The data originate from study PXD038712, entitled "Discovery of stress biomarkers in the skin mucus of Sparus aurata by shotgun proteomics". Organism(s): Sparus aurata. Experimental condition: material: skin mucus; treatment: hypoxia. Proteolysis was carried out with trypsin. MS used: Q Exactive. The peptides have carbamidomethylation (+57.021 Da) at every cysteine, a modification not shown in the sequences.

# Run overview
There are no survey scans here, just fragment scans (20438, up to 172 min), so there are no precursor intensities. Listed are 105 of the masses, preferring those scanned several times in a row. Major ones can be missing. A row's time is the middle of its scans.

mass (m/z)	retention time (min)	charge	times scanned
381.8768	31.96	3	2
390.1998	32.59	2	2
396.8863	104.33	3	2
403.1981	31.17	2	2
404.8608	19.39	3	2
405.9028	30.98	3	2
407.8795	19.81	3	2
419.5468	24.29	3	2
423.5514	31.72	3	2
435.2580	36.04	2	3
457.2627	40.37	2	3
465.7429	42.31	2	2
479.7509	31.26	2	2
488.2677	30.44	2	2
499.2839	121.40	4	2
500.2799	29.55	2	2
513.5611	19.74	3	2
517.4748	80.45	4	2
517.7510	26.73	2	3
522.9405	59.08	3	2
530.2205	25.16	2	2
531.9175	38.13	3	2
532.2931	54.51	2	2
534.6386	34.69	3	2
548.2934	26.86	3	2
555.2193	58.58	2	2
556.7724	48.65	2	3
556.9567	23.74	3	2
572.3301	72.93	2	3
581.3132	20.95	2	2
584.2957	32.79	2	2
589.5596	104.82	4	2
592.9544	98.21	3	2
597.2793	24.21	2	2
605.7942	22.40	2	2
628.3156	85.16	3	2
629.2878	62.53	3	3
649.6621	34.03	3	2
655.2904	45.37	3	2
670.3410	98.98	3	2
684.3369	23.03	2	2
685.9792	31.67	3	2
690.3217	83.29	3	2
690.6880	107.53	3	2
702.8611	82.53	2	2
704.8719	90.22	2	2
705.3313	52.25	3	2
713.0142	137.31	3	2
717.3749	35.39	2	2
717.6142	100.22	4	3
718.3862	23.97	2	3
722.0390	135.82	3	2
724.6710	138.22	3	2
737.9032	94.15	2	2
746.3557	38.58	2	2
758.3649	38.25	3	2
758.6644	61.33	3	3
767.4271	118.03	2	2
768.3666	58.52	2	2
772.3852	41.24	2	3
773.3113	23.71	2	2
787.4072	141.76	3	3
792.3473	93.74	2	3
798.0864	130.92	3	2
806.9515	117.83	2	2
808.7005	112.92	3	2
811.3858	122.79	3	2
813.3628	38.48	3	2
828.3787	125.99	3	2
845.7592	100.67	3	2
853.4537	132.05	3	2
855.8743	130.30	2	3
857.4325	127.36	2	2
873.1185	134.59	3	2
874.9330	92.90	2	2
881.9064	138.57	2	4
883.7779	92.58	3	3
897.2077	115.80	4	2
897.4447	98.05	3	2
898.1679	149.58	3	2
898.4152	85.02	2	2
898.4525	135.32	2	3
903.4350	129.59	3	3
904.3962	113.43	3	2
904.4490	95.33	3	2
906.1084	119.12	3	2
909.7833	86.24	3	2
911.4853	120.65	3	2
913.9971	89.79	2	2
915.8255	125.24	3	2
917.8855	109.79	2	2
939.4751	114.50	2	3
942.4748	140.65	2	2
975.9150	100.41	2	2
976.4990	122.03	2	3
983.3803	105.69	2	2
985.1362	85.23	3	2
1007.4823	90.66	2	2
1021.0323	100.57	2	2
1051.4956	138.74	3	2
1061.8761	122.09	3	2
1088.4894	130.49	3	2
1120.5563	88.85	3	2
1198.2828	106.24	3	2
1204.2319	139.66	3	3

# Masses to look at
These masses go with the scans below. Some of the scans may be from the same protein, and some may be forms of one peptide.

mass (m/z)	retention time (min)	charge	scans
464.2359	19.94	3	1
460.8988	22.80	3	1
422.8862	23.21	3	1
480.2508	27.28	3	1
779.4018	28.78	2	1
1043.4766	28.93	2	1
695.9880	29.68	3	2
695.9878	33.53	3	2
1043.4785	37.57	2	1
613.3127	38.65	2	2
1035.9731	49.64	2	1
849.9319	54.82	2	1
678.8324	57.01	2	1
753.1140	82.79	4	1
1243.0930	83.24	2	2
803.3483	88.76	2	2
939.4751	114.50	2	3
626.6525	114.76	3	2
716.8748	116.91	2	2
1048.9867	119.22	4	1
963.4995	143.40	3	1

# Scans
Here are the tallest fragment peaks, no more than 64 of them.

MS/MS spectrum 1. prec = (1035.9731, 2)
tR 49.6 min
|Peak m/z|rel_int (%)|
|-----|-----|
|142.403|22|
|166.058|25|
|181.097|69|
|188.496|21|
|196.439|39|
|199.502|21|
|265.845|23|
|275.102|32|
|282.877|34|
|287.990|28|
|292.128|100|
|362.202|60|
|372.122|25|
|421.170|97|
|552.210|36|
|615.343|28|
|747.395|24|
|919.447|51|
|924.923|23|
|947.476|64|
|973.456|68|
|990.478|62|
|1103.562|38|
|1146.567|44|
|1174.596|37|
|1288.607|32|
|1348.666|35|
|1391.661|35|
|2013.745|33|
Top candidate: YQEMQSSAGVAGDDLR(cit)NTK
Chance of being right: 0.85
Protein: Keratin 5 (LOC115584555, A0A671UA90) (or a close relative)
Marked peaks: 292.13: b2; 421.17: b3; 973.46: y9-NH3; 990.48: y9; 362.20: y3; 919.45: y8; 1146.57: y11; 552.21: b4; 1391.66: y14; 275.10: b2-NH3; 615.34: y5-NH3; 747.40: y6

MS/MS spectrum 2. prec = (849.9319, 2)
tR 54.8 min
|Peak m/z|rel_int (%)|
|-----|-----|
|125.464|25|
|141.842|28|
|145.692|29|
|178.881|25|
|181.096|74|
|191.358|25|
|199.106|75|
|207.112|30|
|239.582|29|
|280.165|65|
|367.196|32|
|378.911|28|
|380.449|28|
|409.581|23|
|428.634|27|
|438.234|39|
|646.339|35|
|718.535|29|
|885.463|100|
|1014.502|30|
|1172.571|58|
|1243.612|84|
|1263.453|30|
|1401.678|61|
Top candidate: PTVSAASAEPAALEGAEK
Chance of being right: 0.90
Protein: Cytochrome c oxidase copper chaperone (LOC115588595, A0A671UER7)
Marked peaks: 885.46: y9; 1243.61: y13; 199.11: b2; 181.10: b2-H2O; 280.17: b3-H2O; 1401.68: y15; 1172.57: y12; 438.23: b5-H2O; 646.34: y6; 367.20: b4-H2O; 1014.50: y10

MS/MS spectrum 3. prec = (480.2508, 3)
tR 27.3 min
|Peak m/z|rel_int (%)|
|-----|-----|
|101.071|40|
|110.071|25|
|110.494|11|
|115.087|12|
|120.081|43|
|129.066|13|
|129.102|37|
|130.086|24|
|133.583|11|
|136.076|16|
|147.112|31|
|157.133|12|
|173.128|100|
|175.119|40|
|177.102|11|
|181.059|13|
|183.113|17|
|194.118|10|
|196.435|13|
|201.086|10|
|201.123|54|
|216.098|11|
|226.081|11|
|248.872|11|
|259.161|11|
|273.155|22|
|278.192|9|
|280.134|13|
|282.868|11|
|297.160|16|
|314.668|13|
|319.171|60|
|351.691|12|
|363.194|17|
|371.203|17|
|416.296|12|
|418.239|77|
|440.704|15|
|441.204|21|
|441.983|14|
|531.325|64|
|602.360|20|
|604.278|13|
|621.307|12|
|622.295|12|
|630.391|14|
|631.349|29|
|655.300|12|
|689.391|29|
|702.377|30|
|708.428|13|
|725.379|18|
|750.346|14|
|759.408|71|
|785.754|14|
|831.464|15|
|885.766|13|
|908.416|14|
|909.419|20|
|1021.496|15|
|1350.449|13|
Top candidate: GRSFSSQSAIVGSR
Chance of being right: 0.99
Protein: Keratin 5 (LOC115584555, A0A671UA90) (or a close relative)
Marked peaks: 418.24: y4; 531.33: y5; 319.17: y3; 120.08: immonium F; 101.07: immonium Q; 175.12: y1; 689.39: y7; 602.36: y6; 1021.50: b10; 908.42: b9; 750.35: b7; 604.28: b6-H2O; 622.30: b6

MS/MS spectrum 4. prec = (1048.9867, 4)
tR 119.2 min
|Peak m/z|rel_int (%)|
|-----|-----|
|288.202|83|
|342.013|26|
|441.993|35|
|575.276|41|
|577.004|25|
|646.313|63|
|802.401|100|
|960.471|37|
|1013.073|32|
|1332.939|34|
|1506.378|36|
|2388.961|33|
Top candidate: AQYEQIAANSRAEAETWYQQKYQEMQSSAGVAGDDLR
Chance of being right: 0.60
Protein: Keratin 5 (LOC115584555, A0A671UA90) (or a close relative), if the peptide is right
Marked peaks: 802.40: y8; 288.20: y2; 646.31: y6; 575.28: y5; 960.47: y10

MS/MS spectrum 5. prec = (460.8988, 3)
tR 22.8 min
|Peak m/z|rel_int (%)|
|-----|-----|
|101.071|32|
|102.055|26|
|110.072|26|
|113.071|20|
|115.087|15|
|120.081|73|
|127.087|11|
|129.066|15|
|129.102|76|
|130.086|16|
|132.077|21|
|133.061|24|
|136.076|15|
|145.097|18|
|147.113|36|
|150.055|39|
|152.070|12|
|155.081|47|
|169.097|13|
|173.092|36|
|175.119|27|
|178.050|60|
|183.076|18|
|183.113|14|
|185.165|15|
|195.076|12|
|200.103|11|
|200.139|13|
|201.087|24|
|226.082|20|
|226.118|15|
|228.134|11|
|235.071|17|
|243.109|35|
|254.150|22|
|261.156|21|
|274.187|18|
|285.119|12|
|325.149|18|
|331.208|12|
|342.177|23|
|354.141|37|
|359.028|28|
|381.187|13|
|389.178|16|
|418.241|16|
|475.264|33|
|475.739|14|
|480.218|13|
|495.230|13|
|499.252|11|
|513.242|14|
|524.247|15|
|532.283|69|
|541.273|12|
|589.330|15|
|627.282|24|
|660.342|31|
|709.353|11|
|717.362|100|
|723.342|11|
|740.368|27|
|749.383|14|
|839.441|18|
Top candidate: EAVNQVLNHDKN
Chance of being right: 0.99
Protein: Receptor expression-enhancing protein (zgc:101744, A0A671VCX6)
Marked peaks: 173.09: a2; 101.07: immonium Q; 740.37: y6; 102.06: a1; 110.07: immonium H; 133.06: y1; 627.28: y5; 201.09: b2; 342.18: int. VNQ; 261.16: y2; 839.44: y7; 183.08: b2-H2O; 524.25: b5-H2O; 475.74: y8-NH3 2+; 513.24: y4; 480.22: int. LNHD; 381.19: int. HDK; 495.23: y4-H2O; 541.27: y9 2+; 723.34: y6-NH3

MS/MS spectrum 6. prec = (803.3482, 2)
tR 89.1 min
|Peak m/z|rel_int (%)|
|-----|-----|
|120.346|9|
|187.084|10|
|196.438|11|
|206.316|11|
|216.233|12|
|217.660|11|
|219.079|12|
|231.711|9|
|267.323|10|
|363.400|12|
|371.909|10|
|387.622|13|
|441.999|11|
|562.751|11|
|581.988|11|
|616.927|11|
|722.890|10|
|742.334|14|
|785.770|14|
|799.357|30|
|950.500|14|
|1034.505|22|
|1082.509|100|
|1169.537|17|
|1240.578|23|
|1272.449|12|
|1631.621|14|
Top candidate: MSM(ox)ASPSVGSMFMAR
Chance of being right: 0.85
Runners-up: M(ox)SMASPSVGSMFMAR (confidence 0.05)
Protein: Keratin 5 (LOC115584555, A0A671UA90) (or a close relative)
Marked peaks (top candidate): 1082.51: y10; 799.36: y7; 1240.58: y12; 1169.54: y11; 742.33: y6; 219.08: b2

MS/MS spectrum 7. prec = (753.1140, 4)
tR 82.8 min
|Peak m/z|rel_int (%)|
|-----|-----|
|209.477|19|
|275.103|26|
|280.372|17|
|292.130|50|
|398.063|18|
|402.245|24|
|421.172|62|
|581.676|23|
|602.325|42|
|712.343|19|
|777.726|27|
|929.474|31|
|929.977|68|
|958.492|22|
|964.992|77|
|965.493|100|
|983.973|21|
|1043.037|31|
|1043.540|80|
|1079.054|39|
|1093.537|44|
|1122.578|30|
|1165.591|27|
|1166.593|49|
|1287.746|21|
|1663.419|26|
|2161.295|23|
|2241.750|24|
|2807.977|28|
Top candidate: YQEMQSSAGVAGDDLRNTKNEIAELNR
Chance of being right: 0.90
Protein: Keratin 5 (LOC115584555, A0A671UA90) (or a close relative)
Marked peaks: 965.49: y17 2+ isotope; 964.99: y17 2+; 929.98: y16 2+ isotope; 421.17: b3; 292.13: b2; 602.33: y5; 1043.04: y19 2+; 929.47: y16 2+; 1165.59: y22 2+; 275.10: b2-NH3; 402.25: y3; 958.49: y8; 712.34: y26 4+

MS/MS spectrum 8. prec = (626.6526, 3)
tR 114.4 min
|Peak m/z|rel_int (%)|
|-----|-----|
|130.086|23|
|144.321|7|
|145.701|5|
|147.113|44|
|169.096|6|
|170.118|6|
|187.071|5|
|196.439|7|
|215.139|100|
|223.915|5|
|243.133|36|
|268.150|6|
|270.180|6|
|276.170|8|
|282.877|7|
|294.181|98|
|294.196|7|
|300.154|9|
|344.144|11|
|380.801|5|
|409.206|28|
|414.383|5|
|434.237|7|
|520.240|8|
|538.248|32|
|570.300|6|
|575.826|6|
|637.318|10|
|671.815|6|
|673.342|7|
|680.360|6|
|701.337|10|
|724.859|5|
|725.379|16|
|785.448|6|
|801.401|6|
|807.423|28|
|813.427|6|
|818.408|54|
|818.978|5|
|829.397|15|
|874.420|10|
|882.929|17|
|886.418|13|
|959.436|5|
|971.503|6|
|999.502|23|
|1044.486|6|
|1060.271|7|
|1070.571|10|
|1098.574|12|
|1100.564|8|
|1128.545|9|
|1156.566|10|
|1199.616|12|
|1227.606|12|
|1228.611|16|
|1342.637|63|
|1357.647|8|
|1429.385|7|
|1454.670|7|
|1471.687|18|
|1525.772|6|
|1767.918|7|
Top candidate: LEGELRNMQGLVEDFK
Chance of being right: 0.99
Protein: Keratin 5 (LOC115584555, A0A671UA90) (or a close relative)
Marked peaks: 215.14: a2; 294.18: y2; 818.41: y14 2+; 147.11: y1; 243.13: b2; 538.25: y4; 409.21: y3; 807.42: y7; 130.09: y1-NH3; 882.93: y15 2+; 725.38: y12 2+; 344.14: int. VED; 637.32: y5; 874.42: y15-NH3 2+; 300.15: b3; 1128.55: b10; 276.17: y2-H2O; 520.24: y4-H2O; 270.18: int. GLV; 187.07: int. EG

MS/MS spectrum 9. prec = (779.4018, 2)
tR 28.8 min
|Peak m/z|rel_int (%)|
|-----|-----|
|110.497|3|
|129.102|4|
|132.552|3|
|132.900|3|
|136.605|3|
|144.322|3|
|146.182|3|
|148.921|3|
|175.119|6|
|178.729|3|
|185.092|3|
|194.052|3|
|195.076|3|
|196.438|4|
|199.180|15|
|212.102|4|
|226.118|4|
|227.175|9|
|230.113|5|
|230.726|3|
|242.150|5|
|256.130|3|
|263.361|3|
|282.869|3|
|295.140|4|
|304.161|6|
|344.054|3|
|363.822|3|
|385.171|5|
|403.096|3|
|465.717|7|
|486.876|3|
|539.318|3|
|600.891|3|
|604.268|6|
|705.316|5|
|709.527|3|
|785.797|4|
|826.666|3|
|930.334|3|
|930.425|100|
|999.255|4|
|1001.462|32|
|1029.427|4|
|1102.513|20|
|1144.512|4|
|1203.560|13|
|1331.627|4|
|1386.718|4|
Top candidate: LLQTTAPQTGGGEER
Chance of being right: 0.90
Protein: Histone deacetylase 10 (hdac10, A0A671YS73)
Marked peaks: 930.43: y9; 1001.46: y10; 1102.51: y11; 199.18: a2; 1203.56: y12; 227.18: b2; 465.72: y9 2+; 304.16: y2; 604.27: y6; 175.12: y1; 242.15: int. LQ; 705.32: y7; 230.11: int. QT; 212.10: int. QT-H2O; 226.12: int. PQ; 1331.63: y13; 539.32: b5-H2O

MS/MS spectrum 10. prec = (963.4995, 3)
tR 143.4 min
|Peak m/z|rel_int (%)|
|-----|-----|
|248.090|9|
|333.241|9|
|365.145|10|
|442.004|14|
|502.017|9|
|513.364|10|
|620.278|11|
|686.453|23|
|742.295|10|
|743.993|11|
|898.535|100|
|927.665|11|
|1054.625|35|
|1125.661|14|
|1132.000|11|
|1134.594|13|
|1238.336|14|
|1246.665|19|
Top candidate: YLETRVEELLGNCGEAGVPDLVSVLR
Chance of being right: 0.60
Protein: Protein phosphatase 1B (ppm1bb, A0A671YX04), if the peptide is right
Marked peaks: 898.54: y8; 1054.63: y10; 686.45: y6; 1246.67: b10; 1125.66: y11

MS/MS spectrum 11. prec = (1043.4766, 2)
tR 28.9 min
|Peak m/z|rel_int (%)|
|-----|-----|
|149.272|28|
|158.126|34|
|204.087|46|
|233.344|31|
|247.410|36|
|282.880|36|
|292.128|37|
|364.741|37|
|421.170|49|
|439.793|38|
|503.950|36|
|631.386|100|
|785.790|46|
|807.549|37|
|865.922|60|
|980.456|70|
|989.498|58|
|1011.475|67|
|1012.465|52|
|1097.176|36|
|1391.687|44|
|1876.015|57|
Top candidate: YQEM(ox)QSSAGVAGDDLRNTK
Chance of being right: 0.60
Protein: Keratin 5 (LOC115584555, A0A671UA90) (or a close relative), if the peptide is right
Marked peaks: 631.39: y5; 1011.48: parent-CH4SO 2+; 989.50: y9; 421.17: b3; 292.13: b2

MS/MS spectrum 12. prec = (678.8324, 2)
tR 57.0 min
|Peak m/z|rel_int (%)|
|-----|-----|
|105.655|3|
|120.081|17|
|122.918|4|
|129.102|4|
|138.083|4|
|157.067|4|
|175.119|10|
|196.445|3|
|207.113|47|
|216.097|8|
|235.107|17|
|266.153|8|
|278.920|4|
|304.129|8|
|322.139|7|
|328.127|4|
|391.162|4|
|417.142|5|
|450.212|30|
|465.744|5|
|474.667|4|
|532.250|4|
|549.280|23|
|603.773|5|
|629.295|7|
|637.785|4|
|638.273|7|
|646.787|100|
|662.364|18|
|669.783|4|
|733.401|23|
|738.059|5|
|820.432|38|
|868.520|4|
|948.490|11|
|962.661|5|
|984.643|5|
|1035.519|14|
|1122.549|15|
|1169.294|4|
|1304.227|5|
Top candidate: SFSSQSAIVGSRM
Chance of being right: 0.99
Protein: Keratin 5 (LOC115584555, A0A671UA90) (or a close relative)
Marked peaks: 207.11: a2; 820.43: y8; 450.21: y4; 733.40: y7; 549.28: y5; 662.36: y6; 120.08: immonium F; 235.11: b2; 1122.55: y11; 1035.52: y10; 948.49: y9; 216.10: int. SQ; 304.13: b3-H2O; 322.14: b3; 465.74: y9-H2O 2+; 391.16: b4-H2O; 532.25: y5-NH3

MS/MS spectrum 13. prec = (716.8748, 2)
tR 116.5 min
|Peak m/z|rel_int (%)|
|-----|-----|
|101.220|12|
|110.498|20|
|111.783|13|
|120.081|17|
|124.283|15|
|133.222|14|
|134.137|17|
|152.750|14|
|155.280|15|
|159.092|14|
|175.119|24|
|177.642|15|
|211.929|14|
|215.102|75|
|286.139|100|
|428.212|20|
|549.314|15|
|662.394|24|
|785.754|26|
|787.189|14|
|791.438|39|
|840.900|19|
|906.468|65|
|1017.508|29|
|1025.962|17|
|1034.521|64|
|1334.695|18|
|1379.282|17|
Top candidate: VDALQDEINFLR
Chance of being right: 0.99
Protein: Keratin 5 (LOC115584555, A0A671UA90) (or a close relative)
Marked peaks: 286.14: b3; 215.10: b2; 906.47: y7; 1034.52: y8; 791.44: y6; 1017.51: y8-NH3; 175.12: y1; 662.39: y5; 428.21: int. DALQ; 120.08: immonium F; 549.31: y4

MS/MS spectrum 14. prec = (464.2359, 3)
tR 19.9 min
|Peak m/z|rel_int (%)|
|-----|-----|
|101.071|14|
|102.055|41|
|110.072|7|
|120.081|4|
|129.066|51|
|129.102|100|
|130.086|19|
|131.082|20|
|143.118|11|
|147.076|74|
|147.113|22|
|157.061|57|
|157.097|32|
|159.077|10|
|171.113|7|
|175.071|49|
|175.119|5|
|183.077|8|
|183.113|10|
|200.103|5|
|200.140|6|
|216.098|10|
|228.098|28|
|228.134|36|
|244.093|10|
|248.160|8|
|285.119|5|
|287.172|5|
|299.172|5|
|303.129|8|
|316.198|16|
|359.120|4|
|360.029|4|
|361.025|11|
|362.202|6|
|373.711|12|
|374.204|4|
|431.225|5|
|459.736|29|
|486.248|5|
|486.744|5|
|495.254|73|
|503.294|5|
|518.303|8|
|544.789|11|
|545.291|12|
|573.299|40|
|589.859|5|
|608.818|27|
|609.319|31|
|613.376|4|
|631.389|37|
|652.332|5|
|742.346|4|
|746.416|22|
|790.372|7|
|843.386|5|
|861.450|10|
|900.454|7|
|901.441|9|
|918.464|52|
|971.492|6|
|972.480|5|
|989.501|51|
Top candidate: SSAGVAGDDLRNTK
Chance of being right: 0.99
Protein: Keratin 5 (LOC115584555, A0A671UA90) (or a close relative)
Marked peaks: 129.10: y1-H2O; 147.08: a2; 495.25: y9 2+; 157.06: b2-H2O; 918.46: y8; 989.50: y9; 129.07: int. AG; 175.07: b2; 573.30: y11 2+; 631.39: y5; 228.13: int. AGV; 157.10: int. GV; 609.32: y12 2+ isotope; 459.74: y8 2+; 228.10: b3-H2O; 608.82: y12 2+; 147.11: y1; 746.42: y6; 131.08: int. SA-CO; 130.09: y1-NH3; 316.20: y5 2+; 101.07: int. AG-CO; 373.71: y6 2+; 545.29: y10 2+ isotope; 143.12: int. VA-CO; 544.79: y10 2+; 159.08: int. SA; 861.45: y7; 216.10: int. NT; 244.09: int. AGD; 901.44: y8-NH3; 303.13: b4; 518.30: y4; 248.16: y2; 900.45: y8-H2O; 171.11: int. VA; 362.20: y3; 971.49: y9-H2O; 285.12: b4-H2O; 972.48: y9-NH3; 431.23: y7 2+; 299.17: int. AGVA; 486.25: y9-H2O 2+; 486.74: y9-NH3 2+; 652.33: y13 2+; 613.38: y5-H2O; 359.12: int. AGDD

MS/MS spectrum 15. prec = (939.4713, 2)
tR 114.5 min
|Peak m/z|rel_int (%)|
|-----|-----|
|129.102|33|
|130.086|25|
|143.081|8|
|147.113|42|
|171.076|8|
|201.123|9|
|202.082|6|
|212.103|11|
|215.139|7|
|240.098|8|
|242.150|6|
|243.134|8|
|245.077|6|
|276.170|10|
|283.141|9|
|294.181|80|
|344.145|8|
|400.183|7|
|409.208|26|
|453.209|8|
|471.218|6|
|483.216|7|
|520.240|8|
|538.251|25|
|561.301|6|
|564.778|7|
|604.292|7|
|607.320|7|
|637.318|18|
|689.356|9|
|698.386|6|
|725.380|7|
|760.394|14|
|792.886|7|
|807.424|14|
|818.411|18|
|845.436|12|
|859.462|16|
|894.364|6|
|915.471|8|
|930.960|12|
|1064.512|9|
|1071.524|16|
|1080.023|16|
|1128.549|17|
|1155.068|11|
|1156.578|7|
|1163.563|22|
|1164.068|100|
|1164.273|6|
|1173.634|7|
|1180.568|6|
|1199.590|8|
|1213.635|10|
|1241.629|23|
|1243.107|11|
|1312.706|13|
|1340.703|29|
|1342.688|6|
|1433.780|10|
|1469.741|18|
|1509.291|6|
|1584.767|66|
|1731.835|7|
Same neutral mass as scan 8, in a different charge state and at about the same time. Recurring here: that scan's y1, y2, y3, y4, y5, y7, y12 2+ and y14 2+.
Top candidate: LEGELRNMQGLVEDFK
Chance of being right: 0.99
Protein: Keratin 5 (LOC115584555, A0A671UA90) (or a close relative)
Marked peaks: 294.18: y2; 1584.77: b14; 147.11: y1; 129.10: y1-H2O; 1340.70: b12; 409.21: y3; 130.09: y1-NH3; 538.25: y4; 1241.63: b11; 818.41: y14 2+; 637.32: y5; 1469.74: b13; 1128.55: b10; 1071.52: b9; 807.42: y7; 1312.71: a12; 930.96: parent-NH3 2+; 276.17: y2-H2O; 1213.64: a11; 344.15: int. VED; 520.24: y4-H2O; 243.13: b2; 792.89: b14 2+; 1731.84: b15; 215.14: a2; 564.78: b10 2+; 725.38: y12 2+; 245.08: int. ED; 698.39: b6; 1180.57: y10

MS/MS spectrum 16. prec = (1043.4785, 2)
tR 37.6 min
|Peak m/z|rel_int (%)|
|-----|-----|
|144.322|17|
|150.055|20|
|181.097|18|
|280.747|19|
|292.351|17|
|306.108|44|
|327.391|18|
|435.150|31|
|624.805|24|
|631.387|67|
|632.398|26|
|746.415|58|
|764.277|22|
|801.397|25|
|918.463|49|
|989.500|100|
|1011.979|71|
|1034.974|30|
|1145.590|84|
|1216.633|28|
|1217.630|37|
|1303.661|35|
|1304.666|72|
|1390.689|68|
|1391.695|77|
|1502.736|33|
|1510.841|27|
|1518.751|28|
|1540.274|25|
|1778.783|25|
Compared with scan 14, this peptide measures about 695.26 Da heavier. Shared peaks include scan 14's y5, y6, y8 and y9.
Top candidate: YQEM(ox)QSSAGVAGDDLRNTK
Chance of being right: 0.99
Protein: Keratin 5 (LOC115584555, A0A671UA90) (or a close relative)
Marked peaks: 989.50: y9; 1145.59: y11; 1391.70: y14 isotope; 1390.69: y14; 631.39: y5; 746.42: y6; 918.46: y8; 1217.63: y12 isotope; 1303.66: y13; 1034.97: parent-NH3 2+; 1518.75: y15; 1216.63: y12

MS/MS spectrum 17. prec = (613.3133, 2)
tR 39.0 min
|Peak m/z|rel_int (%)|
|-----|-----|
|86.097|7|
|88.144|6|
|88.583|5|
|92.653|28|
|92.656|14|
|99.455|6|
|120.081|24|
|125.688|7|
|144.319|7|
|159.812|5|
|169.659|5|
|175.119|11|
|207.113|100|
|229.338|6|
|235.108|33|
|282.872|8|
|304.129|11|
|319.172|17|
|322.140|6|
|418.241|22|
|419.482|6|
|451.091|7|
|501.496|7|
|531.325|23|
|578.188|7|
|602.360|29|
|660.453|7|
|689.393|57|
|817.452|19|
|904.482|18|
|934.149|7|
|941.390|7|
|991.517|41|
Compared with scan 12, the neutral mass is about 131.04 Da lighter. Recurring here: that scan's b2 and b3. Shifted by that mass: scan 12's y4 to 319.17 (y3 here), y5 to 418.24 (y4 here), y6 to 531.33 (y5 here), y7 to 602.36 (y6 here), y8 to 689.39 (y7 here).
Top candidate: SFSSQSAIVGSR
Chance of being right: 0.99
Protein: Keratin 5 (LOC115584555, A0A671UA90) (or a close relative)
Marked peaks: 207.11: a2; 689.39: y7; 991.52: y10; 235.11: b2; 602.36: y6; 120.08: immonium F; 531.33: y5; 418.24: y4; 817.45: y8; 904.48: y9; 319.17: y3; 175.12: y1; 304.13: b3-H2O; 86.10: immonium L/I; 322.14: b3

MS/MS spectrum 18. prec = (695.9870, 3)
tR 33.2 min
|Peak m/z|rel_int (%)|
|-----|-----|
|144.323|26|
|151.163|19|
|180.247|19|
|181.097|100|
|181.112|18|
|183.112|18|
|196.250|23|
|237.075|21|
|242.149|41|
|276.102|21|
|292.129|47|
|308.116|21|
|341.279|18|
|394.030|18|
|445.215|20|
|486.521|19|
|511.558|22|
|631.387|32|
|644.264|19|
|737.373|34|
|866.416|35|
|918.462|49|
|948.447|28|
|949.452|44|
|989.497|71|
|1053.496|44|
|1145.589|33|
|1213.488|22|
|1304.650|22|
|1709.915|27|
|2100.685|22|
Same neutral mass as scan 16, at another charge, but 4 min earlier. The peaks in common include that scan's y5, y8, y9 and y11.
Top candidate: YQEM(ox)QSSAGVAGDDLRNTK
Chance of being right: 0.90
Protein: Keratin 5 (LOC115584555, A0A671UA90) (or a close relative)
Marked peaks: 989.50: y9; 918.46: y8; 292.13: b2; 1145.59: y11; 631.39: y5

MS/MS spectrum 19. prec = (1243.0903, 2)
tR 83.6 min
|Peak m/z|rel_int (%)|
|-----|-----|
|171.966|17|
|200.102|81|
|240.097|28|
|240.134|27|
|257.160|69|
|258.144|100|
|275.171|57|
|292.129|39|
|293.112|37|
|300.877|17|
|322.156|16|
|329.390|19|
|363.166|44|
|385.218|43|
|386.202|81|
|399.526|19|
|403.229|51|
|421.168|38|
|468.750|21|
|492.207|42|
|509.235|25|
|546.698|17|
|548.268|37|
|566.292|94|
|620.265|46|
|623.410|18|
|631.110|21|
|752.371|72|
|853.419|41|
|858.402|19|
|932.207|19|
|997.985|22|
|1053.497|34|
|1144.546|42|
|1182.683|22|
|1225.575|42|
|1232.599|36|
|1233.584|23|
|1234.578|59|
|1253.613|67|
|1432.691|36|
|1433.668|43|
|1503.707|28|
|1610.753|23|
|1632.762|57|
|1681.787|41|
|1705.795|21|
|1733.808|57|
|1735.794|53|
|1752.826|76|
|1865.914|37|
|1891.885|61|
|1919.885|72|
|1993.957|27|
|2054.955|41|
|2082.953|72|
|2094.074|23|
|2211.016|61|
Top candidate: AQYEQIAANSRAEAETWYQQK
Chance of being right: 0.99
Protein: Keratin 5 (LOC115584555, A0A671UA90) (or a close relative)
Marked peaks: 258.14: y2-NH3; 566.29: y4; 200.10: b2; 386.20: y3-NH3; 1752.83: y15; 752.37: y5; 2082.95: b18; 1919.89: b17; 257.16: y2-H2O; 2211.02: b19; 1891.89: a17; 1234.58: parent-NH3 2+; 1733.81: b16; 275.17: y2; 1632.76: b15; 1735.79: y15-NH3; 403.23: y3; 620.27: b5; 363.17: b3; 385.22: y3-H2O; 492.21: b4; 853.42: y6; 2054.96: a18; 1681.79: y14; 292.13: int. QY; 421.17: int. QYE; 1865.91: y16; 293.11: int. YE; 1432.69: b13; 1232.60: b11; 1053.50: y8; 1503.71: b14; 1993.96: y17; 1610.75: y13; 858.40: b8-NH3

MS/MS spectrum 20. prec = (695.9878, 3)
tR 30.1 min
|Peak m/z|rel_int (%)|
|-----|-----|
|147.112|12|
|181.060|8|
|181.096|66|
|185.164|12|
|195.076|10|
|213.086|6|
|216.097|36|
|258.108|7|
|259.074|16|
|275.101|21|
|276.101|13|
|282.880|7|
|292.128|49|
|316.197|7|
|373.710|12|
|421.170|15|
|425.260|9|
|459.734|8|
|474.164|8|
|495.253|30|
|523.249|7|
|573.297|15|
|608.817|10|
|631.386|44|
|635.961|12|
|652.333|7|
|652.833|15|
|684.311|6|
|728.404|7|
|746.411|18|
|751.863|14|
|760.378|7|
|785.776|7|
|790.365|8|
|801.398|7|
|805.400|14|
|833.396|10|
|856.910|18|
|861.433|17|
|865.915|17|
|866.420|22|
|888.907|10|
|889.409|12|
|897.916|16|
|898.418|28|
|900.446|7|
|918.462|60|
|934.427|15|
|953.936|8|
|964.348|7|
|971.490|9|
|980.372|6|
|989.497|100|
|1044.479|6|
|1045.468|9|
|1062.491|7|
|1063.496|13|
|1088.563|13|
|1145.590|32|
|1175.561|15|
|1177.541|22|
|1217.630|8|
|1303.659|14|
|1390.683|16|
The same neutral mass as scan 16, at another charge, but 8 min earlier. Recurring here: scan 16's y5, y6, y8, y9, y11, y13 and y14.
Top candidate: YQEM(ox)QSSAGVAGDDLRNTK
Chance of being right: 0.99
Protein: Keratin 5 (LOC115584555, A0A671UA90) (or a close relative)
Marked peaks: 989.50: y9; 918.46: y8; 292.13: b2; 631.39: y5; 216.10: int. QS; 1145.59: y11; 495.25: y9 2+; 898.42: y17 2+ isotope; 866.42: y17-CH4SO 2+ isotope; 275.10: b2-NH3; 746.41: y6; 865.92: y17-CH4SO 2+; 861.43: y7; 1390.68: y14; 897.92: y17 2+; 421.17: b3; 573.30: y11 2+; 1303.66: y13; 276.10: int. M(ox)Q; 1088.56: y10; 373.71: y6 2+; 147.11: y1; 889.41: y17-NH3 2+; 833.40: y16 2+; 608.82: y12 2+; 888.91: y17-H2O 2+; 971.49: y9-H2O; 459.73: y8 2+; 801.40: y16-CH4SO 2+; 316.20: y5 2+; 652.33: y13 2+; 258.11: int. QE; 900.45: y8-H2O; 728.40: y6-H2O; 980.37: b9-H2O

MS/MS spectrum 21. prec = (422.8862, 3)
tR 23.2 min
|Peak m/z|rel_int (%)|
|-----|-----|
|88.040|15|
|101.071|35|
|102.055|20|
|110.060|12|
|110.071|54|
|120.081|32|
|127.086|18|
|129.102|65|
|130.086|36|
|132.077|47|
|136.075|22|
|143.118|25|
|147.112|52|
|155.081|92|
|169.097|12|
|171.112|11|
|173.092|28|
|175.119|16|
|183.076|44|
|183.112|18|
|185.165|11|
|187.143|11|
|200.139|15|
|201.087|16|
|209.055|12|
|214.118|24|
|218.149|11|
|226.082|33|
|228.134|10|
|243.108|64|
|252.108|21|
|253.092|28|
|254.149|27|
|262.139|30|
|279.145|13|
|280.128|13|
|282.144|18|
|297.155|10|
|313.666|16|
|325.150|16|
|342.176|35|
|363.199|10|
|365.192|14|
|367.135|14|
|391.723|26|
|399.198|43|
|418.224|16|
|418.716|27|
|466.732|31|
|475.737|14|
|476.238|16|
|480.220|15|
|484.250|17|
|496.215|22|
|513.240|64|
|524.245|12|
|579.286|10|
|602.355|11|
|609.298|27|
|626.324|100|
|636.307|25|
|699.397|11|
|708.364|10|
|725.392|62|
Relative to scan 5, the neutral mass is about 114.04 Da lighter. The peaks in common include that scan's b2. Shifted by that mass: scan 5's y2 to 147.11 (y1 here), y4 to 399.20 (y3 here), y5 to 513.24 (y4 here), y6 to 626.32 (y5 here), y7 to 725.39 (y6 here).
Top candidate: EAVNQVLNHDK
Chance of being right: 0.99
Protein: Receptor expression-enhancing protein (zgc:101744, A0A671VCX6)
Marked peaks: 626.32: y5; 129.10: y1-H2O; 513.24: y4; 243.11: int. NQ; 725.39: y6; 110.07: immonium H; 147.11: y1; 183.08: b2-H2O; 399.20: y3; 130.09: y1-NH3; 101.07: immonium Q; 342.18: int. VNQ; 262.14: y2; 253.09: int. HD; 173.09: a2; 609.30: y5-NH3; 418.72: y7-NH3 2+; 143.12: int. AV-CO; 214.12: int. VN; 496.22: y4-NH3; 252.11: int. NH; 102.06: a1; 282.14: b3-H2O; 484.25: y8 2+; 476.24: y8-NH3 2+ isotope; 313.67: y5 2+; 418.22: y7-H2O 2+; 201.09: b2; 88.04: immonium D; 480.22: int. LNHD; 200.14: int. QV-CO; 367.14: int. NHD; 365.19: int. LNH; 475.74: y8-NH3 2+; 524.25: b5-H2O; 171.11: int. AV; 708.36: y6-NH3; 228.13: int. QV; 363.20: y6 2+

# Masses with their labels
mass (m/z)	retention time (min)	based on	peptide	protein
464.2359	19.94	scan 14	SSAGVAGDDLRNTK	Keratin 5 (A0A671UA90) (or a close relative)
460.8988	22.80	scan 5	EAVNQVLNHDKN	Receptor expression-enhancing protein (A0A671VCX6)
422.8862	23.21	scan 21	EAVNQVLNHDK	Receptor expression-enhancing protein (A0A671VCX6)
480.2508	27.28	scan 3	GRSFSSQSAIVGSR	Keratin 5 (A0A671UA90) (or a close relative)
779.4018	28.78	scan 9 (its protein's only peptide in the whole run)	LLQTTAPQTGGGEER	hdac10 (rests on one peptide)
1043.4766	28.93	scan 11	YQEM(ox)QSSAGVAGDDLRNTK (uncertain)	Keratin 5 (A0A671UA90) (or a close relative), if the peptide is right
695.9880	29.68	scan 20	YQEM(ox)QSSAGVAGDDLRNTK	Keratin 5 (A0A671UA90) (or a close relative)
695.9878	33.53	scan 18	YQEM(ox)QSSAGVAGDDLRNTK	Keratin 5 (A0A671UA90) (or a close relative)
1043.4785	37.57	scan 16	YQEM(ox)QSSAGVAGDDLRNTK	Keratin 5 (A0A671UA90) (or a close relative)
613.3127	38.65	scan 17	SFSSQSAIVGSR	Keratin 5 (A0A671UA90) (or a close relative)
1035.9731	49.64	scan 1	YQEMQSSAGVAGDDLR(cit)NTK	Keratin 5 (A0A671UA90) (or a close relative)
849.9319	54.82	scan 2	PTVSAASAEPAALEGAEK	Cytochrome c oxidase copper chaperone (A0A671UER7)
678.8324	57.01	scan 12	SFSSQSAIVGSRM	Keratin 5 (A0A671UA90) (or a close relative)
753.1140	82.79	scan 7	YQEMQSSAGVAGDDLRNTKNEIAELNR	Keratin 5 (A0A671UA90) (or a close relative)
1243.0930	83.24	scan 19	AQYEQIAANSRAEAETWYQQK	Keratin 5 (A0A671UA90) (or a close relative)
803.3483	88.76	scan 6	MSM(ox)ASPSVGSMFMAR (site uncertain)	Keratin 5 (A0A671UA90) (or a close relative)
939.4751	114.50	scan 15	LEGELRNMQGLVEDFK	Keratin 5 (A0A671UA90) (or a close relative)
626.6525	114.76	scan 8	LEGELRNMQGLVEDFK	Keratin 5 (A0A671UA90) (or a close relative)
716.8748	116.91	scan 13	VDALQDEINFLR	Keratin 5 (A0A671UA90) (or a close relative)
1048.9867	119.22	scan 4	AQYEQIAANSRAEAETWYQQKYQEMQSSAGVAGDDLR (uncertain)	Keratin 5 (A0A671UA90) (or a close relative), if the peptide is right
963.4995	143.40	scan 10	YLETRVEELLGNCGEAGVPDLVSVLR (uncertain)	ppm1bb, if the peptide is right

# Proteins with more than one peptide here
- Scans 1, 3, 6, 7, 8, 12, 13, 14, 15, 16, 17, 18, 19 and 20: 10 peptides of Keratin 5 (LOC115584555, A0A671UA90). These scans cover residues 44-72, 228-243, 281-292 and 332-379 of its 561 residues. Scans 4 and 11 may belong here too.
- Scans 5 and 21: 2 peptides of Receptor expression-enhancing protein (zgc:101744, A0A671VCX6). These scans cover residues 172-183 of its 184 residues.